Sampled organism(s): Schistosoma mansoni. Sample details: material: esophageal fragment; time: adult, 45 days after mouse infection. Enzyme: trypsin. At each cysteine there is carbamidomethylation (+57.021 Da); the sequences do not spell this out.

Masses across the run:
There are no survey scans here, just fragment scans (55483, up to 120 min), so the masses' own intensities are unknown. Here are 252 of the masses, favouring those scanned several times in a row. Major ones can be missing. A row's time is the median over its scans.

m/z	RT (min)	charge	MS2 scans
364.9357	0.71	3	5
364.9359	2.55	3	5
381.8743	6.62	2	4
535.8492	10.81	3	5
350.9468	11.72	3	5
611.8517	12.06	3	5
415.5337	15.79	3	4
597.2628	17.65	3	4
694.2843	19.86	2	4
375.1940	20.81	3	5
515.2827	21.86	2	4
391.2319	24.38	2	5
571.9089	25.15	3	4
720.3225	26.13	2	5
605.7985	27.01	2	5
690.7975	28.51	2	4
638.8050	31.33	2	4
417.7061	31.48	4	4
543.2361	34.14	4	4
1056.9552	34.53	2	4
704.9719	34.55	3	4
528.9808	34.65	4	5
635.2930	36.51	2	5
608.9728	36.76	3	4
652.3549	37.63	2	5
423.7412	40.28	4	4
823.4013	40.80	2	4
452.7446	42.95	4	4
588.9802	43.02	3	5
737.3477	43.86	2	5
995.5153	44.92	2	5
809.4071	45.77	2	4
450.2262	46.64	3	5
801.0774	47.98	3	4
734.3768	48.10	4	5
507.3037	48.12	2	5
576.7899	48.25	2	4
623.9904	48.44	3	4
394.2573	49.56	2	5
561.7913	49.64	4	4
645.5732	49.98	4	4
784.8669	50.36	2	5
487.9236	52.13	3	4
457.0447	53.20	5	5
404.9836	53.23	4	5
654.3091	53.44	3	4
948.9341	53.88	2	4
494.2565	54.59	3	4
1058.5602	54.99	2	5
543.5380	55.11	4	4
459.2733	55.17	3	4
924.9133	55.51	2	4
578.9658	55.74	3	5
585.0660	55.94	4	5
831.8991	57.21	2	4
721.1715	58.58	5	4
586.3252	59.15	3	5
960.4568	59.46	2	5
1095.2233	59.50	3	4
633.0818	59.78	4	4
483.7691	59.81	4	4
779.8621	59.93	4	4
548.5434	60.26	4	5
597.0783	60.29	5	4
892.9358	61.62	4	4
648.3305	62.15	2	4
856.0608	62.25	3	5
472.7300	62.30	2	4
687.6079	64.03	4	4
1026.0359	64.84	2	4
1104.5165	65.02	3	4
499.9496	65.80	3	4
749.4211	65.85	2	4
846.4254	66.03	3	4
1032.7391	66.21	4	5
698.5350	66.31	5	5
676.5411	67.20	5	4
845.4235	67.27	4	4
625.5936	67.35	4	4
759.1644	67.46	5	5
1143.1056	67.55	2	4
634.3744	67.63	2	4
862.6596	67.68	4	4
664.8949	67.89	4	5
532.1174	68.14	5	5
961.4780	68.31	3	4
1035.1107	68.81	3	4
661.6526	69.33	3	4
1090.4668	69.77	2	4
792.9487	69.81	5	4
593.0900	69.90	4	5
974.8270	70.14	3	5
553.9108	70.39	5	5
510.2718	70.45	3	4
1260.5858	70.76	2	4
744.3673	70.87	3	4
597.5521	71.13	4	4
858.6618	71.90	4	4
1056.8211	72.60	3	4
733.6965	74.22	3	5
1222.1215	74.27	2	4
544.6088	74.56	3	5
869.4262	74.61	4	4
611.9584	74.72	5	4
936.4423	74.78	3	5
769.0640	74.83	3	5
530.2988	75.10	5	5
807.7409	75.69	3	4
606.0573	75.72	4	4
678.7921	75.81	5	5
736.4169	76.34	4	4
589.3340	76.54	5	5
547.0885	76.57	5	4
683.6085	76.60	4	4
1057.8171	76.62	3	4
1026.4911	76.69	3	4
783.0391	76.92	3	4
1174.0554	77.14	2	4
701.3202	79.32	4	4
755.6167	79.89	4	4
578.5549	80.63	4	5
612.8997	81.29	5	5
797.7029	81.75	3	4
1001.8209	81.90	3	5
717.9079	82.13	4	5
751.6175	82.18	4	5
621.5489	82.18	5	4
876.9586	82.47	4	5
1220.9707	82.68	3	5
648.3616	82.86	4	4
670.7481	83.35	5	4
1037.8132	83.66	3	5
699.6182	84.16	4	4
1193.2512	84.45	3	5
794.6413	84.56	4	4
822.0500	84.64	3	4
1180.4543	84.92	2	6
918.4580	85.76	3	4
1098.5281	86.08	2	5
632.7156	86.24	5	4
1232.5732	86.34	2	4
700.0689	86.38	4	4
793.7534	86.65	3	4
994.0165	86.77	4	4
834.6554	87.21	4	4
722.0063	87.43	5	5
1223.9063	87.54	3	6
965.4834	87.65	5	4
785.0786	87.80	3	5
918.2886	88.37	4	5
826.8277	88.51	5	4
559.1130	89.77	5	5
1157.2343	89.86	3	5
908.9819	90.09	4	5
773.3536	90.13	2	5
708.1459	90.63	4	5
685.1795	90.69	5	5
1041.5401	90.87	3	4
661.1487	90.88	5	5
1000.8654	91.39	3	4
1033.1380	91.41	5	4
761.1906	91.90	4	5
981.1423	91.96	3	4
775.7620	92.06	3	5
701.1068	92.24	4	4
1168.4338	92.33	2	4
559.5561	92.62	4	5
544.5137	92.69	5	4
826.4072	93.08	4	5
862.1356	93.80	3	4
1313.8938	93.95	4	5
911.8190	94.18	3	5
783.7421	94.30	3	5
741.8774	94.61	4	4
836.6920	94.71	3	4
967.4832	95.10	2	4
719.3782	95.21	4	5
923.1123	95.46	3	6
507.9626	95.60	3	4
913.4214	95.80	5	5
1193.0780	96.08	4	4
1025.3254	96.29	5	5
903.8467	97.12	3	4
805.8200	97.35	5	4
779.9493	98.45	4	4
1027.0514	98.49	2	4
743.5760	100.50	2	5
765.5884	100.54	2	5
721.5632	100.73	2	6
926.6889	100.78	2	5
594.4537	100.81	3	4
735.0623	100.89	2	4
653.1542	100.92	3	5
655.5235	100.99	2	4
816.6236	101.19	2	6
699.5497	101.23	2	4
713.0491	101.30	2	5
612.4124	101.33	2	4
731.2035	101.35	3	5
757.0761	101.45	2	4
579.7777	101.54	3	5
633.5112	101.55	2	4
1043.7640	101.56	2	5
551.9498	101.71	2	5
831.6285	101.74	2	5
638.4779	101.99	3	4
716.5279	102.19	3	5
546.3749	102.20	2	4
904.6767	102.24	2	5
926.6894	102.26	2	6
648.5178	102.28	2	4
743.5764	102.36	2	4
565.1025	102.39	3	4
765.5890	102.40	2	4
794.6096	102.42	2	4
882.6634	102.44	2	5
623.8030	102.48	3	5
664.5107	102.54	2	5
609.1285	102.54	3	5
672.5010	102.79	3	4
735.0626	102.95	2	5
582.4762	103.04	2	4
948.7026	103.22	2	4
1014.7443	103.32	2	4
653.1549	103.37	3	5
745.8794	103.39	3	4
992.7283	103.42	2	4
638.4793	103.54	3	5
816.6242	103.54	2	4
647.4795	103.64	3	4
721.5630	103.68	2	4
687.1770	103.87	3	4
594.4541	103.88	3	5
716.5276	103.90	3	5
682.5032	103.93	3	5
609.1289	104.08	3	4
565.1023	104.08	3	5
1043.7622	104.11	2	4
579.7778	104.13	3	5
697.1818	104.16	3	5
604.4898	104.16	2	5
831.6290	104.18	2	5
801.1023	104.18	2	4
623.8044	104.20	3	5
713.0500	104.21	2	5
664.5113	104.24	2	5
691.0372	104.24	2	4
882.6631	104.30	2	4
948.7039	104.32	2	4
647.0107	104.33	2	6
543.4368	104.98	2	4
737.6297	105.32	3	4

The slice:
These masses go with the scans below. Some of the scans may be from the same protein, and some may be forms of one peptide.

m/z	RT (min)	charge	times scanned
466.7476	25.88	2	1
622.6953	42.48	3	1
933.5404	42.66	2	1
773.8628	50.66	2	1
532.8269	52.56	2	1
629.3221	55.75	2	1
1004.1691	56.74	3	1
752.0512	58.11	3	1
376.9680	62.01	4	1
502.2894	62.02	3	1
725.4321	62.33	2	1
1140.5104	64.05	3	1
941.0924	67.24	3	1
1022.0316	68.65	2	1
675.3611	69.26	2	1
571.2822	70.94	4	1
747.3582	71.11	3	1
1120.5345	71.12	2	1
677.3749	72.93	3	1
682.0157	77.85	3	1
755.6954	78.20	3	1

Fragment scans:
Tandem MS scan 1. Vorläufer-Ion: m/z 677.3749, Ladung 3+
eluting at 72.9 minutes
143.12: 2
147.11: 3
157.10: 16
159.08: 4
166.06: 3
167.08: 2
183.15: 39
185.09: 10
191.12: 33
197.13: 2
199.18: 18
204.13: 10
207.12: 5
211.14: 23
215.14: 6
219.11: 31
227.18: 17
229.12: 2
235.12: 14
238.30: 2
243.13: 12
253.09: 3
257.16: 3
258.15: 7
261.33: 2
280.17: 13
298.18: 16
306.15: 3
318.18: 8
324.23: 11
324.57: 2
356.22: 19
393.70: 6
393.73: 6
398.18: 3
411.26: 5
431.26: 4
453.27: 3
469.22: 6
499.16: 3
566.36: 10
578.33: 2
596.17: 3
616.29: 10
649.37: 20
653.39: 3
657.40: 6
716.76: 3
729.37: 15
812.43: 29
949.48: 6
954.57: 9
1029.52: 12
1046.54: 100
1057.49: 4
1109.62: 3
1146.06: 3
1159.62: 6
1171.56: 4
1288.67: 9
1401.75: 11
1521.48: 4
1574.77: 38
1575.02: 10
Call: FASPILLEIPHYAFLNGK - 99%
Protein: ANK_REP_REGION domain-containing protein (A0A5K4F8D2)
Fragment annotation:
147.11	y1
157.10	int SP-CO
159.08	int AS
167.08	int SP-H2O
183.15	int PI-CO
185.09	int SP
191.12	a2
199.18	int IL-CO
204.13	y2
207.12	int PH-CO
211.14	int PI
215.14	int LE-CO
219.11	b2
227.18	int IL
235.12	int PH
243.13	int LE
280.17	int SPI-H2O
298.18	int SPI
306.15	b3
318.18	y3
324.23	int PIL
356.22	int LLE
398.18	int PHY
411.26	int SPIL
431.26	y4
453.27	int LEIP
469.22	int PHYA
566.36	int PILLE
578.33	y5
616.29	int PHYAF
649.37	y6
729.37	int PHYAFL
812.43	y7
949.48	y8
1029.52	y9-NH3
1046.54	y9
1159.62	y10
1288.67	y11
1401.75	y12

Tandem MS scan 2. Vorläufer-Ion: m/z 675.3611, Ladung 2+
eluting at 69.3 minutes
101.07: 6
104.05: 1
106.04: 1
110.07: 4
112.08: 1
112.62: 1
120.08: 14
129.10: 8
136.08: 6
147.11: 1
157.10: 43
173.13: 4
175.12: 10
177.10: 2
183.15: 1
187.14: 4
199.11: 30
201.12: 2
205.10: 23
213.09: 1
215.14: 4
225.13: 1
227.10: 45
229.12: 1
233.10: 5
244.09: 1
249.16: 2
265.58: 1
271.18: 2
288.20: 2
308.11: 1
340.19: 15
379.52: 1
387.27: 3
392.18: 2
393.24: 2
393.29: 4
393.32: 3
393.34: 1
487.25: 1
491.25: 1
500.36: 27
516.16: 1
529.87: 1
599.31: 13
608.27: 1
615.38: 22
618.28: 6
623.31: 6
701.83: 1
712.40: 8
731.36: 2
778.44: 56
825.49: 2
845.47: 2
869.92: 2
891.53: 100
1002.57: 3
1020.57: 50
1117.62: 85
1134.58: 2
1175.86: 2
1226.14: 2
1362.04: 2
Call: TMPELYDLVLR - 99%
Protein: alpha-L-fucosidase (A0A3Q0KP50)
Fragment annotation:
104.05	imm M
136.08	imm Y
175.12	y1
199.11	int PE-CO
201.12	int DL-CO
205.10	a2
227.10	int PE
229.12	int DL
233.10	b2
271.18	y2-NH3
288.20	y2
340.19	int PEL
387.27	y3
392.18	int LYD
500.36	y4
615.38	y5
618.28	int PELYD
731.36	int PELYDL
778.44	y6
891.53	y7
1002.57	y8-H2O
1020.57	y8
1117.62	y9

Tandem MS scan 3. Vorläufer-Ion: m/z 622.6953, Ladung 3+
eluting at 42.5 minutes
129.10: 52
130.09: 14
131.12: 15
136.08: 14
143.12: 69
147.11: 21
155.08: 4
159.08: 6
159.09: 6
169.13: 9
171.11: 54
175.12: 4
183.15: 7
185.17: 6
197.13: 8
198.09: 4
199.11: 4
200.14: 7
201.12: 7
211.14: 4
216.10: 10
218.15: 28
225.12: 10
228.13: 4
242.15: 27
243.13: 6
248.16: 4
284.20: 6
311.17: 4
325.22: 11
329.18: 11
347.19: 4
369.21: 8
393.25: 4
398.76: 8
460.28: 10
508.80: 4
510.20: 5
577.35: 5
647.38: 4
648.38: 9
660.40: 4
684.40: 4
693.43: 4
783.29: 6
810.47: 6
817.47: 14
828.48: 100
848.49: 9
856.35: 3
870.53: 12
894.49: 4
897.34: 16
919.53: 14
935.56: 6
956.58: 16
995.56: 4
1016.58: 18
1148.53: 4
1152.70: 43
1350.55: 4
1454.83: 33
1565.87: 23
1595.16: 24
Call: AVLQSAGSPVKPATVLEAK - 99%
Protein: ANK_REP_REGION domain-containing protein (A0A5K4F8D2)
Fragment annotation:
129.10	y1-H2O
130.09	y1-NH3
143.12	a2
147.11	y1
159.08	int SA
169.13	int PV-CO
171.11	b2
197.13	int PV
198.09	int QS-H2O
200.14	y2-H2O
201.12	y2-NH3
216.10	int QS
218.15	y2
225.12	int LE-H2O
242.15	int LQ
243.13	int LE
284.20	b3
325.22	int PVK
329.18	y3-H2O
347.19	y3
369.21	int PATV
460.28	y4
660.40	y6
684.40	y14(2+)
810.47	y8-H2O
828.48	y8
848.49	y17(2+)
956.58	y9
1152.70	y11
1454.83	y15
1565.87	y16-NH3

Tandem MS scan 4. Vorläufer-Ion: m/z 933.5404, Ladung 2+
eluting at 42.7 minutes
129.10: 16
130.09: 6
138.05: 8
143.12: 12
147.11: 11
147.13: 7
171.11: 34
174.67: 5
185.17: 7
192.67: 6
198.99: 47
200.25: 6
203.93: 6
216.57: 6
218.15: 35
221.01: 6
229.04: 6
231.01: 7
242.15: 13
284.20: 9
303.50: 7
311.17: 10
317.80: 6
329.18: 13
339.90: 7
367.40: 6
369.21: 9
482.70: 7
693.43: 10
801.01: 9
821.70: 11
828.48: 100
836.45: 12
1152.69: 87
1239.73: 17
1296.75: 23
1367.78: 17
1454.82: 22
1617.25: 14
The same neutral mass as scan 3, in a different charge state and at about the same time. Recurring here: that scan's b2, b3, y1, y2, y8, y11 and y15.
Call: AVLQSAGSPVKPATVLEAK - 99%
Protein: ANK_REP_REGION domain-containing protein (A0A5K4F8D2)
Fragment annotation:
130.09	y1-NH3
143.12	a2
147.11	y1
171.11	b2
218.15	y2
242.15	int LQ
284.20	b3
329.18	y3-H2O
369.21	int PATV
828.48	y8
1152.69	y11
1239.73	y12
1296.75	y13
1367.78	y14
1454.82	y15

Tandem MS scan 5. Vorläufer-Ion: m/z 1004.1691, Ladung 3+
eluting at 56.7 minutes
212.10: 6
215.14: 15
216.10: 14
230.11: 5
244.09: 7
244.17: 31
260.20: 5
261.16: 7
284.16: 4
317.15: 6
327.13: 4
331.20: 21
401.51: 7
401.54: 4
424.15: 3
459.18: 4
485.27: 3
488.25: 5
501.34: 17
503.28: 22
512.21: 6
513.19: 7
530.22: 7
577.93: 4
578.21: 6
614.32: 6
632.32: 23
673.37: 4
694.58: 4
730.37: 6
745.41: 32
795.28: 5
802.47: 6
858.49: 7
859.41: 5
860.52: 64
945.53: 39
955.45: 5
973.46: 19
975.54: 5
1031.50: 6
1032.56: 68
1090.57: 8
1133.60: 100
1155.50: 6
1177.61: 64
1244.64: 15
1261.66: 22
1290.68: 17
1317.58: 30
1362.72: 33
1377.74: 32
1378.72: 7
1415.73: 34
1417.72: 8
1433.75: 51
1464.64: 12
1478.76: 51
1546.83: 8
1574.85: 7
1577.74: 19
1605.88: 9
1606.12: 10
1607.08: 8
Call: ITSQKGDENTNEFIATQTSSILETASPK - 99%
Protein: ANK_REP_REGION domain-containing protein (A0A5K4F8D2)
Fragment annotation:
212.10	int TQ-H2O
215.14	b2
216.10	int SQ
230.11	int TQ
244.09	int EN
244.17	y2
261.16	int FI
284.16	b3-H2O
317.15	int TSQ
331.20	y3
459.18	int ENTN
485.27	y5-H2O
503.28	y5
614.32	y6-H2O
632.32	y6
730.37	b7
745.41	y7
858.49	y8
859.41	b8
945.53	y9
955.45	b9-H2O
973.46	b9
1032.56	y10
1133.60	y11
1244.64	y12-NH3
1261.66	y12
1317.58	b12
1362.72	y13
1415.73	y14-H2O
1433.75	y14
1546.83	y15
1577.74	b14

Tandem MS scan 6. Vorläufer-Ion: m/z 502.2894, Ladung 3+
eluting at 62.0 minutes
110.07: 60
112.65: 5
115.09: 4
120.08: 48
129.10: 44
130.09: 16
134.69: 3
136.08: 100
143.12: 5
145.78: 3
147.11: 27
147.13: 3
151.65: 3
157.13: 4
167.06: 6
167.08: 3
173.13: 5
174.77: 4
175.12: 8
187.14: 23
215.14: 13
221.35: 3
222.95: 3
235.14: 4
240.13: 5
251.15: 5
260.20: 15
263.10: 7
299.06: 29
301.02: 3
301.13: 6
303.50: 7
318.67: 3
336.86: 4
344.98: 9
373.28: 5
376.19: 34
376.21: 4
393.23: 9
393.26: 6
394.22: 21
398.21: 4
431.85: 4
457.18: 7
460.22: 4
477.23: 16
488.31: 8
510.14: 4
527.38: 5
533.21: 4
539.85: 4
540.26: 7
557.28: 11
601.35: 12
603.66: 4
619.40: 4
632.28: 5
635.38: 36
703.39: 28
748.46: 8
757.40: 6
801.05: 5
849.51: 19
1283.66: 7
Call: KQHYVTIFDILK - 99%
Protein: ANK_REP_REGION domain-containing protein (A0A5K4F8D2)
Fragment annotation:
110.07	imm H
120.08	b2-H2O(2+)
129.10	y1-H2O
130.09	y1-NH3
136.08	imm Y
147.11	y1
187.14	y3(2+)
215.14	int TI
240.13	b2-NH3
260.20	y2
263.10	int FD
301.13	int HY
373.28	y3
376.19	int IFD
376.21	b3-H2O
394.22	b3
477.23	int TIFD
488.31	y4
540.26	b4-NH3
557.28	b4
635.38	y5
748.46	y6
757.40	b6
849.51	y7

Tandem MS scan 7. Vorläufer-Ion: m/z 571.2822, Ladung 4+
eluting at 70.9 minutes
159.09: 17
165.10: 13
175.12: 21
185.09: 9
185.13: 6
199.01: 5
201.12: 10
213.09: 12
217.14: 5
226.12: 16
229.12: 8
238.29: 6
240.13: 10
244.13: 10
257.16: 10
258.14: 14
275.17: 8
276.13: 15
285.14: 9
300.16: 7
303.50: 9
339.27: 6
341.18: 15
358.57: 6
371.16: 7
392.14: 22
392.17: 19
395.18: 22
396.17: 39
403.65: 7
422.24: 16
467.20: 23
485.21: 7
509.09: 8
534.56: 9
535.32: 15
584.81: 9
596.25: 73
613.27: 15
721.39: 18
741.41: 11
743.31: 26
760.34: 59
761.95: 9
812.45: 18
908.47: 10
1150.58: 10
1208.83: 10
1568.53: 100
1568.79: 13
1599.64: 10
Call: QFHAEFFQPDKWADLFQK - 90%
Protein: alpha-L-fucosidase (A0A3Q0KP50)
Fragment annotation:
159.09	imm W
185.09	int PD-CO
201.12	int DL-CO
213.09	int PD
226.12	int QP
229.12	int DL
244.13	int DK
257.16	y2-H2O
258.14	y2-NH3
275.17	y2
276.13	b2
285.14	int FH
300.16	int ADL
341.18	int PDK
395.18	b3-H2O
396.17	b3-NH3
422.24	y3
467.20	b4-NH3
535.32	y4
596.25	b5-NH3
613.27	b5
721.39	y6
743.31	b6-NH3
760.34	b6
1150.58	y9

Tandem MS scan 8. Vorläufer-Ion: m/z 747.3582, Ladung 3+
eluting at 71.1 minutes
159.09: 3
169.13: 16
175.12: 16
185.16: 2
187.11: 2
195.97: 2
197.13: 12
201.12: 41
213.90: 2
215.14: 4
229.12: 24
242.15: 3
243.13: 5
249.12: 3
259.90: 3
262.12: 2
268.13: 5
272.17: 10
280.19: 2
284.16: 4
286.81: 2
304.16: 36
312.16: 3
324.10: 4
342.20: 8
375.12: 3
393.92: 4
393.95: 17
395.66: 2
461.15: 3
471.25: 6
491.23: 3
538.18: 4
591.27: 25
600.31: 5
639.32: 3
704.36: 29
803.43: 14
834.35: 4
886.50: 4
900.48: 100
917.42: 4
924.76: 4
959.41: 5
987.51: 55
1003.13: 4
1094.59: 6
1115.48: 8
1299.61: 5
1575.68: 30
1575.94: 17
Call: DILEYCMTNISPVITADER - 99%
Protein: ANK_REP_REGION domain-containing protein (A0A5K4F8D2)
Fragment annotation:
169.13	int PV-CO
175.12	y1
197.13	int PV
201.12	a2
215.14	int IT
229.12	b2
243.13	int LE
284.16	int SPV
304.16	y2
324.10	int YC
342.20	b3
471.25	b4
591.27	y5
704.36	y6
803.43	y7
900.48	y8
987.51	y9

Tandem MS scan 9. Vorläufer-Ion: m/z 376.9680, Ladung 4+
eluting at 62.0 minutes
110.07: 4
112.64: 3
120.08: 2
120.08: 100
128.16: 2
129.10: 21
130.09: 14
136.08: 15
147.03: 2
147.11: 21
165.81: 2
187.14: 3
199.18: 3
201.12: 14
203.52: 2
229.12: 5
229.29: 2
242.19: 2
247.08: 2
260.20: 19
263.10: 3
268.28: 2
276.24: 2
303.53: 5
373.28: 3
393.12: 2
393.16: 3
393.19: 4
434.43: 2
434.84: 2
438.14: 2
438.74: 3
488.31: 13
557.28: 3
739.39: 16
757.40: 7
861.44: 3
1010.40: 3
The same neutral mass as scan 6, in a different charge state and at about the same time. The peaks in common include scan 6's b4, b6, y1, y2, y3, y3(2+) and y4.
Call: KQHYVTIFDILK - 99%
Protein: ANK_REP_REGION domain-containing protein (A0A5K4F8D2)
Fragment annotation:
110.07	imm H
120.08	b2-H2O(2+)
129.10	y1-H2O
130.09	y1-NH3
136.08	imm Y
147.11	y1
187.14	y3(2+)
201.12	int VT
229.12	int DI
242.19	y2-H2O
260.20	y2
263.10	int FD
373.28	y3
488.31	y4
557.28	b4
739.39	b6-H2O
757.40	b6

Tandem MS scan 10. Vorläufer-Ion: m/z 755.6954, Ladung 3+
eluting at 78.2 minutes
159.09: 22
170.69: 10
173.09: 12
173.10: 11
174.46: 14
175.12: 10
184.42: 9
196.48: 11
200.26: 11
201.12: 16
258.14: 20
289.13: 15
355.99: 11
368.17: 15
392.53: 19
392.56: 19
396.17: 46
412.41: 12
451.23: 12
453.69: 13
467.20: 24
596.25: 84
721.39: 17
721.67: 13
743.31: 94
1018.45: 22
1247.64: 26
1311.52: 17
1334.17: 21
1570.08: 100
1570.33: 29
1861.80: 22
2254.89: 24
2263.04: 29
Against scan 7, the neutral mass is about 17.04 Da lighter. Recurring here: that scan's y6. Shifted by that mass: that scan's b5 to 596.25, b6 to 743.31.
Call: [Gln->pyro-Glu]-QFHAEFFQPDKWADLFQK - 90%
Protein: alpha-L-fucosidase (A0A3Q0KP50)
Fragment annotation:
159.09	imm W
258.14	y2-NH3
368.17	a3
396.17	b3
467.20	b4
596.25	b5
721.39	y6
743.31	b6
1018.45	b8
1247.64	y10

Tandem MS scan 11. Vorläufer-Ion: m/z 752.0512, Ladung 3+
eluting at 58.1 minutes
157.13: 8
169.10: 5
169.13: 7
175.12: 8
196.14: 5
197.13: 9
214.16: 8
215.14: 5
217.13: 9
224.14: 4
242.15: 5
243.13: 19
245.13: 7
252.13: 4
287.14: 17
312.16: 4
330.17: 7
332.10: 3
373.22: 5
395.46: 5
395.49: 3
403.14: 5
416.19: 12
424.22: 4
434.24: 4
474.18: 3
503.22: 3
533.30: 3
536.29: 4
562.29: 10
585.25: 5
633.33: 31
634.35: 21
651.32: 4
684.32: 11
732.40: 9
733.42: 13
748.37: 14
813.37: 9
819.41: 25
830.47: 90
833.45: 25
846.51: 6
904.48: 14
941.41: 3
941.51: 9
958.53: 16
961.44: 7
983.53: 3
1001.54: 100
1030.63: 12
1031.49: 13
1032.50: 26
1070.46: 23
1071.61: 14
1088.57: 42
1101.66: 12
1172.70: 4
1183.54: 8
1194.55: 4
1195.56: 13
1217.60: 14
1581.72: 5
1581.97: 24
Call: [Gln->pyro-Glu]-QSEKEVEQEIIQPVTVTTGR - 90%
Protein: ANK_REP_REGION domain-containing protein (A0A5K4F8D2)
Fragment annotation:
175.12	y1
434.24	y4
533.30	y5
585.25	b5
634.35	y6
684.32	b6
733.42	y7
813.37	b7
830.47	y8
941.41	b8
941.51	y9-NH3
958.53	y9
1070.46	b9
1071.61	y10
1183.54	b10

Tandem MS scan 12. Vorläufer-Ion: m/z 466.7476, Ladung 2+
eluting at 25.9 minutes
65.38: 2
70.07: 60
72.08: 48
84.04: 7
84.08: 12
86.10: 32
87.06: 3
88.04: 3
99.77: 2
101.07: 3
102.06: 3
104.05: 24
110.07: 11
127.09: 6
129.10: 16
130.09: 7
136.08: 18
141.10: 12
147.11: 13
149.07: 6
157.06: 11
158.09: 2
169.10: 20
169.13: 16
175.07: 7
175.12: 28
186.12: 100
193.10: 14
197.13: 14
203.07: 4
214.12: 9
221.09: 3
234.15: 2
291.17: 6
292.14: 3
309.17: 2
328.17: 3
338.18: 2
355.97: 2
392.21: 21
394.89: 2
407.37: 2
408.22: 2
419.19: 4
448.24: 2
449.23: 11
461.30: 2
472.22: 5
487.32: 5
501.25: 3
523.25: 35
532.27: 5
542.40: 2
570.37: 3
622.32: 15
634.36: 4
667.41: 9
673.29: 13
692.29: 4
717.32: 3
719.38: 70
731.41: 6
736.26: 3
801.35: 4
Call: NVPVMTGSK - 99%
Protein: Prohibitin (A0A5K4FC32)
Fragment annotation:
70.07	imm P
72.08	imm V
84.08	imm K-NH3
87.06	a1
104.05	imm M
129.10	y1-H2O
130.09	y1-NH3
147.11	y1
169.13	int VP-CO
186.12	a2
197.13	int VP
214.12	b2
234.15	y2
291.17	y3
328.17	int PVM
392.21	y4
523.25	y5
622.32	y6
719.38	y7

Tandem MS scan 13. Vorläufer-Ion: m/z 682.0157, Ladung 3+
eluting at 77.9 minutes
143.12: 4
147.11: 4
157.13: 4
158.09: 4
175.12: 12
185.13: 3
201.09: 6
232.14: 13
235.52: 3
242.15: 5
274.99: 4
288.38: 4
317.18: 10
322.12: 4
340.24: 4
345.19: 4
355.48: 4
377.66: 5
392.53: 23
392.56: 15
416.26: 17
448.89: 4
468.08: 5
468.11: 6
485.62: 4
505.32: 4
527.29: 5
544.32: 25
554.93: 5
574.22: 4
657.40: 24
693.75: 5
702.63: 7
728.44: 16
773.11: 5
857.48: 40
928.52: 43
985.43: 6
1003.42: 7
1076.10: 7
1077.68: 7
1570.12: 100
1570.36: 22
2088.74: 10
Call: N[Deamidated]GNELTSGTQLAEALQAIGR - 75% / NGN[Deamidated]ELTSGTQLAEALQAIGR - 10%
Protein: ANK_REP_REGION domain-containing protein (A0A5K4F8D2)
Fragment annotation for the first candidate:
157.13	int LA-CO
158.09	y1-NH3
175.12	y1
185.13	int LA
201.09	int AE
232.14	y2
242.15	int QL
416.26	y4
527.29	y5-NH3
544.32	y5
657.40	y6
728.44	y7
857.48	y8
928.52	y9
985.43	b10-H2O

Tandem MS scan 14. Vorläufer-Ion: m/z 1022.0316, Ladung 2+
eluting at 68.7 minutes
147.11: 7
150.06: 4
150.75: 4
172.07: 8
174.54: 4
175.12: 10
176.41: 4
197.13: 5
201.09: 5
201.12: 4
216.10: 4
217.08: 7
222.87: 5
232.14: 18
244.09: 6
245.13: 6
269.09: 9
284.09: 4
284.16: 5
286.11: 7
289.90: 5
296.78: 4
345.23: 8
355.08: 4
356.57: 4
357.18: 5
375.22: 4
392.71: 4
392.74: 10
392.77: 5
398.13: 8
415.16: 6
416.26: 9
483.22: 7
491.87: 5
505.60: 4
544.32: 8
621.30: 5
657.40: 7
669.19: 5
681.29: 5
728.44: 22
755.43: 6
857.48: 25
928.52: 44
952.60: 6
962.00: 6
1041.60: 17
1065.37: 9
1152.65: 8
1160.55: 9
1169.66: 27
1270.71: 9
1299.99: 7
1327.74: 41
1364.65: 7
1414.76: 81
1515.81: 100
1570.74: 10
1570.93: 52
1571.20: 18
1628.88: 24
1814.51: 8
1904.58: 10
Call: NGNELTSGTQLAEALQAIGR - 99%
Protein: ANK_REP_REGION domain-containing protein (A0A5K4F8D2)
Fragment annotation:
172.07	b2
175.12	y1
201.09	int AE
216.10	int NE-CO
232.14	y2
244.09	int NE
269.09	b3-NH3
286.11	b3
345.23	y3
357.18	int NEL
398.13	b4-NH3
415.16	b4
416.26	y4
544.32	y5
657.40	y6
728.44	y7
857.48	y8
928.52	y9
1041.60	y10
1169.66	y11
1270.71	y12
1327.74	y13
1414.76	y14
1515.81	y15
1628.88	y16

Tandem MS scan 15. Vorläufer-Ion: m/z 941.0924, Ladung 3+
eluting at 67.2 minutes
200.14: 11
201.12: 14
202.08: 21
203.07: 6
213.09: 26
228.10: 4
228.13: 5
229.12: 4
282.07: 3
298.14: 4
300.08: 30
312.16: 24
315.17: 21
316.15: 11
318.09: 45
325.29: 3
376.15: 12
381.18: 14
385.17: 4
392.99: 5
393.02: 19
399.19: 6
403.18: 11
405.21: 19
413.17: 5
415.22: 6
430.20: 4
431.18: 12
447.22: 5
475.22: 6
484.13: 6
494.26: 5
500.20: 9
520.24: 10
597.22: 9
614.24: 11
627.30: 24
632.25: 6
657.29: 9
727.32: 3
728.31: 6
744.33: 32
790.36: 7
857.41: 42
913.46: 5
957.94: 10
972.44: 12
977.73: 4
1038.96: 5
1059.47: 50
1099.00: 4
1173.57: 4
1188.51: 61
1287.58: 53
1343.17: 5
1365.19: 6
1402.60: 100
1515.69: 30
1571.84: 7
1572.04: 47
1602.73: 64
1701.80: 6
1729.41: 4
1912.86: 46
Call: DSDLSNIYPDVSIDVESDLSHDTER - 99%
Protein: ANK_REP_REGION domain-containing protein (A0A5K4F8D2)
Fragment annotation:
201.12	int LS
202.08	int SN
203.07	b2
213.09	int PD
228.13	int NI
229.12	int DL
298.14	int SDL-H2O
300.08	b3-H2O
312.16	int PDV
315.17	int LSN
316.15	int SDL
318.09	b3
376.15	int YPD
399.19	int PDVS
403.18	a4
405.21	y3
413.17	b4-H2O
415.22	int DVSI
430.20	int DLSN
431.18	b4
475.22	int YPDV
500.20	b5-H2O
520.24	y4
614.24	b6-H2O
627.30	int PDVSID
632.25	b6
657.29	y5
727.32	b7-H2O
728.31	b7-NH3
744.33	y6
857.41	y7
972.44	y8
1038.96	y18(2+)
1059.47	y9
1188.51	y10
1287.58	y11
1402.60	y12
1515.69	y13
1602.73	y14
1701.80	y15

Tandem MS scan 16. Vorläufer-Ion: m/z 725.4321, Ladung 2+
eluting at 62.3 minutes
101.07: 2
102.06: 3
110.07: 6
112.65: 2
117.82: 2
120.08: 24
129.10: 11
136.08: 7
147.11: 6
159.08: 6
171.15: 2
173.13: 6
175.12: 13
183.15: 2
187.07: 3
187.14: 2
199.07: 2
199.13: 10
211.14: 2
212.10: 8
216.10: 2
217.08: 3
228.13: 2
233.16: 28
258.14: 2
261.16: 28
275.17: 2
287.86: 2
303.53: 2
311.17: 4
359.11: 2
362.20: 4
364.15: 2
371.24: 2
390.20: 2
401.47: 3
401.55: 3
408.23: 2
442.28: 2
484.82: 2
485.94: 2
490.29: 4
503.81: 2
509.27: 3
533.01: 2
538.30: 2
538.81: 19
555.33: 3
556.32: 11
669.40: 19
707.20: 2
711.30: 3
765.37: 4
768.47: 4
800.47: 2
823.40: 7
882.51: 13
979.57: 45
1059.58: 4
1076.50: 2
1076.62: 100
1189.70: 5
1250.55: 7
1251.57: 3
Call: IFIPPNVINGPLR - 99%
Protein: ANK_REP_REGION domain-containing protein (A0A5K4F8D2)
Fragment annotation:
120.08	imm F
175.12	y1
183.15	int IP-CO
211.14	int IP
212.10	int PN
228.13	int IN
233.16	a2
261.16	b2
311.17	int PNV
408.23	int PPNV
442.28	y4
490.29	y9(2+)
538.30	int PNVIN
538.81	y10(2+)
556.32	y5
669.40	y6
768.47	y7
882.51	y8
979.57	y9
1059.58	y10-NH3
1076.62	y10
1189.70	y11

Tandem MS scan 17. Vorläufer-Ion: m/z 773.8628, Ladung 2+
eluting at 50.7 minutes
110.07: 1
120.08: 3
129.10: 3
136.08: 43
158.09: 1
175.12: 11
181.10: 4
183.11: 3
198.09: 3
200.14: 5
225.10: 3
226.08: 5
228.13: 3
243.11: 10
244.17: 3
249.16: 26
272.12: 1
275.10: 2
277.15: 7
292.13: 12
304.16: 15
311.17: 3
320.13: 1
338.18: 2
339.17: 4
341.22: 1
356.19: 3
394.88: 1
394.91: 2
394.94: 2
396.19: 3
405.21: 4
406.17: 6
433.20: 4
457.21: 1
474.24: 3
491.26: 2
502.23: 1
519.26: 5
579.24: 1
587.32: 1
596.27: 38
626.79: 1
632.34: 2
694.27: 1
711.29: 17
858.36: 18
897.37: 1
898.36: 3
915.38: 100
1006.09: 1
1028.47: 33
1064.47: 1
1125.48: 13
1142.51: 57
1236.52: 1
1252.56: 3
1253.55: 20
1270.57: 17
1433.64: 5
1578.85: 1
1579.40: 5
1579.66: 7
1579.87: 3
Call: IYQNLGFDYEER - 99%
Protein: Prohibitin (A0A5K4FC32)
Fragment annotation:
120.08	imm F
136.08	imm Y
158.09	y1-NH3
175.12	y1
200.14	int NL-CO
228.13	int NL
243.11	int QN
249.16	a2
277.15	b2
292.13	int YQ
304.16	y2
320.13	int GFD
356.19	int QNL
405.21	b3
406.17	int YQN
433.20	y3
491.26	a4
502.23	b4-NH3
519.26	b4
579.24	y4-NH3
596.27	y4
626.79	y10-H2O(2+)
632.34	b5
694.27	y5-NH3
711.29	y5
858.36	y6
897.37	y7-H2O
898.36	y7-NH3
915.38	y7
1028.47	y8
1125.48	y9-NH3
1142.51	y9
1252.56	y10-H2O
1253.55	y10-NH3
1270.57	y10
1433.64	y11

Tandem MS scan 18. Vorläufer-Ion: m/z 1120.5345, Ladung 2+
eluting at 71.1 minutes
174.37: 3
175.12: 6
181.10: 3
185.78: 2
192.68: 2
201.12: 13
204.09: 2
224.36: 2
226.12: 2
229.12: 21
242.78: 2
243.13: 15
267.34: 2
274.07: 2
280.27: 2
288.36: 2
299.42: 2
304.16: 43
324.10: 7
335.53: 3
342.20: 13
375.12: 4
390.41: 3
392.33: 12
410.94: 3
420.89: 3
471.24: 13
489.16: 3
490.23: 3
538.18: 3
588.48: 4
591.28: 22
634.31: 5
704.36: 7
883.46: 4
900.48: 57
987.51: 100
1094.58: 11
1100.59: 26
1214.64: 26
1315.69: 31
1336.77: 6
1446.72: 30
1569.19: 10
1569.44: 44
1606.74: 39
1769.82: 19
The same neutral mass as scan 8, at another charge and at about the same time. Recurring here: scan 8's b3, b4, y1, y2, y5, y6, y8 and y9.
Call: DILEYCMTNISPVITADER - 99%
Protein: ANK_REP_REGION domain-containing protein (A0A5K4F8D2)
Fragment annotation:
175.12	y1
201.12	a2
229.12	b2
243.13	int LE
304.16	y2
324.10	int YC
342.20	b3
471.24	b4
490.23	y4
591.28	y5
634.31	b5
704.36	y6
883.46	y8-NH3
900.48	y8
987.51	y9
1100.59	y10
1214.64	y11
1315.69	y12
1446.72	y13
1606.74	y14
1769.82	y15

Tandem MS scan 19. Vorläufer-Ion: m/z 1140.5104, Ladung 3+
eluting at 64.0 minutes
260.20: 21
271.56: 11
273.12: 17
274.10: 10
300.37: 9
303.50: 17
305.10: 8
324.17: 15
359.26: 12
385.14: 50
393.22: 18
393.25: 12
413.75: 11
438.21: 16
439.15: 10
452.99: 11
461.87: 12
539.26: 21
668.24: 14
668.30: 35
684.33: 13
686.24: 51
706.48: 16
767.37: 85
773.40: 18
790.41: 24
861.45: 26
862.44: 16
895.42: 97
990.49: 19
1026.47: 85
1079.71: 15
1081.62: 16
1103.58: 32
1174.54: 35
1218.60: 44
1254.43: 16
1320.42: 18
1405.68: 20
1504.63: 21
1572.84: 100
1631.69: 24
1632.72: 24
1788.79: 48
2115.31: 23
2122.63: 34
Call: SVHNTEVQMFGESGQPDGDWDLEADNMAVIK - 99%
Protein: ANK_REP_REGION domain-containing protein (A0A5K4F8D2)
Fragment annotation:
260.20	y2
273.12	int SGQ
274.10	int GES
324.17	b3
359.26	y3
385.14	int PDGD
438.21	b4
539.26	b5
668.30	b6
686.24	int PDGDWD
767.37	b7
790.41	y7
861.45	y8
895.42	b8
990.49	y9
1026.47	b9
1103.58	y10
1218.60	y11
1631.69	b15
1788.79	y16

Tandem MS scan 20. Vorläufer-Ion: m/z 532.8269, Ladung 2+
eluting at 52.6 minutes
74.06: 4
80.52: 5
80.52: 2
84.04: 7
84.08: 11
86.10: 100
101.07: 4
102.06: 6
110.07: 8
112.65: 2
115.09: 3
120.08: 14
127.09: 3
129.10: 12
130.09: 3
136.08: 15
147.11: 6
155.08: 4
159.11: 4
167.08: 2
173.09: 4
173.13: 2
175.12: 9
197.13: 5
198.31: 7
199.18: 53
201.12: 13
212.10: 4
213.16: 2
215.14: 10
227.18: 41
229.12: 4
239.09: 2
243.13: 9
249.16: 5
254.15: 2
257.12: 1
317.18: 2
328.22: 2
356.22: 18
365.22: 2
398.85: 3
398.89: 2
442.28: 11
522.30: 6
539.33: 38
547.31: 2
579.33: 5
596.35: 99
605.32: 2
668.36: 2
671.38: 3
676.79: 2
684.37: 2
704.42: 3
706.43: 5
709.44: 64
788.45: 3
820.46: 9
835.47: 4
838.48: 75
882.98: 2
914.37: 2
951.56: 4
Call: LLEIGPPGIR - 99%
Protein: ANK_REP_REGION domain-containing protein (A0A5K4F8D2)
Fragment annotation:
84.04	imm E-H2O
86.10	imm L/I
102.06	imm E
127.09	int GP-CO
155.08	int GP
175.12	y1
199.18	a2
215.14	int LE-CO
227.18	b2
243.13	int LE
328.22	a3
356.22	b3
365.22	int IGPP
442.28	y4
522.30	y5-NH3
539.33	y5
579.33	y6-NH3
596.35	y6
709.44	y7
820.46	y8-H2O
838.48	y8
951.56	y9

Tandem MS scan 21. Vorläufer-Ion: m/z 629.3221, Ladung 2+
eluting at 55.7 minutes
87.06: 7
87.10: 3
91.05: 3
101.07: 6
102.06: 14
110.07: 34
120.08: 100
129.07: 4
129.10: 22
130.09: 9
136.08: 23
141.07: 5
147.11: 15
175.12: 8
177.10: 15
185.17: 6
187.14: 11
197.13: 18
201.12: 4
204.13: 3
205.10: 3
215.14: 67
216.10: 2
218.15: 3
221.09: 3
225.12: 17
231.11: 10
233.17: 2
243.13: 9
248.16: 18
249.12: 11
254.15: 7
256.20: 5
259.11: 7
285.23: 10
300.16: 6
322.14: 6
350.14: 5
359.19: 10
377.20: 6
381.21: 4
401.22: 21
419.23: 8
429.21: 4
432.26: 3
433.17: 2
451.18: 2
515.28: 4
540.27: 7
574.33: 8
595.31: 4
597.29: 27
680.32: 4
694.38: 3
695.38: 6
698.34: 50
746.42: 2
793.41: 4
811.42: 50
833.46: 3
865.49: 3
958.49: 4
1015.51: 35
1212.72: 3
Call: ELGFLTGYETK - 99%
Protein: Putative abc1 family (G4V8H4)
Fragment annotation:
102.06	a1
120.08	imm F
129.10	y1-H2O
130.09	y1-NH3
136.08	imm Y
147.11	y1
177.10	int GF-CO
205.10	int GF
215.14	a2
221.09	int GY
225.12	b2-H2O
243.13	b2
248.16	y2
300.16	b3
322.14	int TGY
350.14	int GYE
359.19	y3-H2O
377.20	y3
419.23	int GFLT
429.21	b4-H2O
451.18	int TGYE
540.27	y4
597.29	y5
680.32	y6-H2O
698.34	y6
793.41	y7-H2O
811.42	y7
958.49	y8
1015.51	y9

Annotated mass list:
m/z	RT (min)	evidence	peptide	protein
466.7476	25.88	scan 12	NVPVMTGSK	Prohibitin (A0A5K4FC32)
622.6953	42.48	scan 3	AVLQSAGSPVKPATVLEAK	ANK_REP_REGION domain-containing protein (A0A5K4F8D2)
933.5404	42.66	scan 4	AVLQSAGSPVKPATVLEAK	ANK_REP_REGION domain-containing protein (A0A5K4F8D2)
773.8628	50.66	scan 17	IYQNLGFDYEER	Prohibitin (A0A5K4FC32)
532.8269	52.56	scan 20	LLEIGPPGIR	ANK_REP_REGION domain-containing protein (A0A5K4F8D2)
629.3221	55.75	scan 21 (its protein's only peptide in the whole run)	ELGFLTGYETK	Putative abc1 family (G4V8H4) (rests on one peptide)
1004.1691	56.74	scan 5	ITSQKGDENTNEFIATQTSSILETASPK	ANK_REP_REGION domain-containing protein (A0A5K4F8D2)
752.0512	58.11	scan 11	[Gln->pyro-Glu]-QSEKEVEQEIIQPVTVTTGR	ANK_REP_REGION domain-containing protein (A0A5K4F8D2)
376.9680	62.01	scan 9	KQHYVTIFDILK	ANK_REP_REGION domain-containing protein (A0A5K4F8D2)
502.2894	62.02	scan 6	KQHYVTIFDILK	ANK_REP_REGION domain-containing protein (A0A5K4F8D2)
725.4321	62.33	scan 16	IFIPPNVINGPLR	ANK_REP_REGION domain-containing protein (A0A5K4F8D2)
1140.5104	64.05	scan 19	SVHNTEVQMFGESGQPDGDWDLEADNMAVIK	ANK_REP_REGION domain-containing protein (A0A5K4F8D2)
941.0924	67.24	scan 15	DSDLSNIYPDVSIDVESDLSHDTER	ANK_REP_REGION domain-containing protein (A0A5K4F8D2)
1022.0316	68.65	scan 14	NGNELTSGTQLAEALQAIGR	ANK_REP_REGION domain-containing protein (A0A5K4F8D2)
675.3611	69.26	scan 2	TMPELYDLVLR	alpha-L-fucosidase (A0A3Q0KP50)
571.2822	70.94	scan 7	QFHAEFFQPDKWADLFQK	alpha-L-fucosidase (A0A3Q0KP50)
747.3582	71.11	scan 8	DILEYCMTNISPVITADER	ANK_REP_REGION domain-containing protein (A0A5K4F8D2)
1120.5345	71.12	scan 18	DILEYCMTNISPVITADER	ANK_REP_REGION domain-containing protein (A0A5K4F8D2)
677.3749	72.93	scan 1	FASPILLEIPHYAFLNGK	ANK_REP_REGION domain-containing protein (A0A5K4F8D2)
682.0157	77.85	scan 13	N[Deamidated]GNELTSGTQLAEALQAIGR (uncertain)	ANK_REP_REGION domain-containing protein (A0A5K4F8D2)
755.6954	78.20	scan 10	[Gln->pyro-Glu]-QFHAEFFQPDKWADLFQK	alpha-L-fucosidase (A0A3Q0KP50)

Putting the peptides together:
- Scans 1, 3, 4, 5, 6, 8, 9, 11, 13, 14, 15, 16, 18, 19 and 20: 11 peptides of ANK_REP_REGION domain-containing protein (A0A5K4F8D2). These scans cover residues 789-800, 919-977, 1007-1019, 1046-1073, 1425-1443, 1559-1578, 1580-1598, 1675-1694 and 1785-1809 of its 2032 residues.
- Scans 2, 7 and 10: 2 peptides of alpha-L-fucosidase (A0A3Q0KP50). These scans cover residues 108-125 and 211-221 of its 527 residues.
- Scans 12 and 17: 2 peptides of Prohibitin (A0A5K4FC32). These scans cover residues 75-83 and 106-117 of its 274 residues.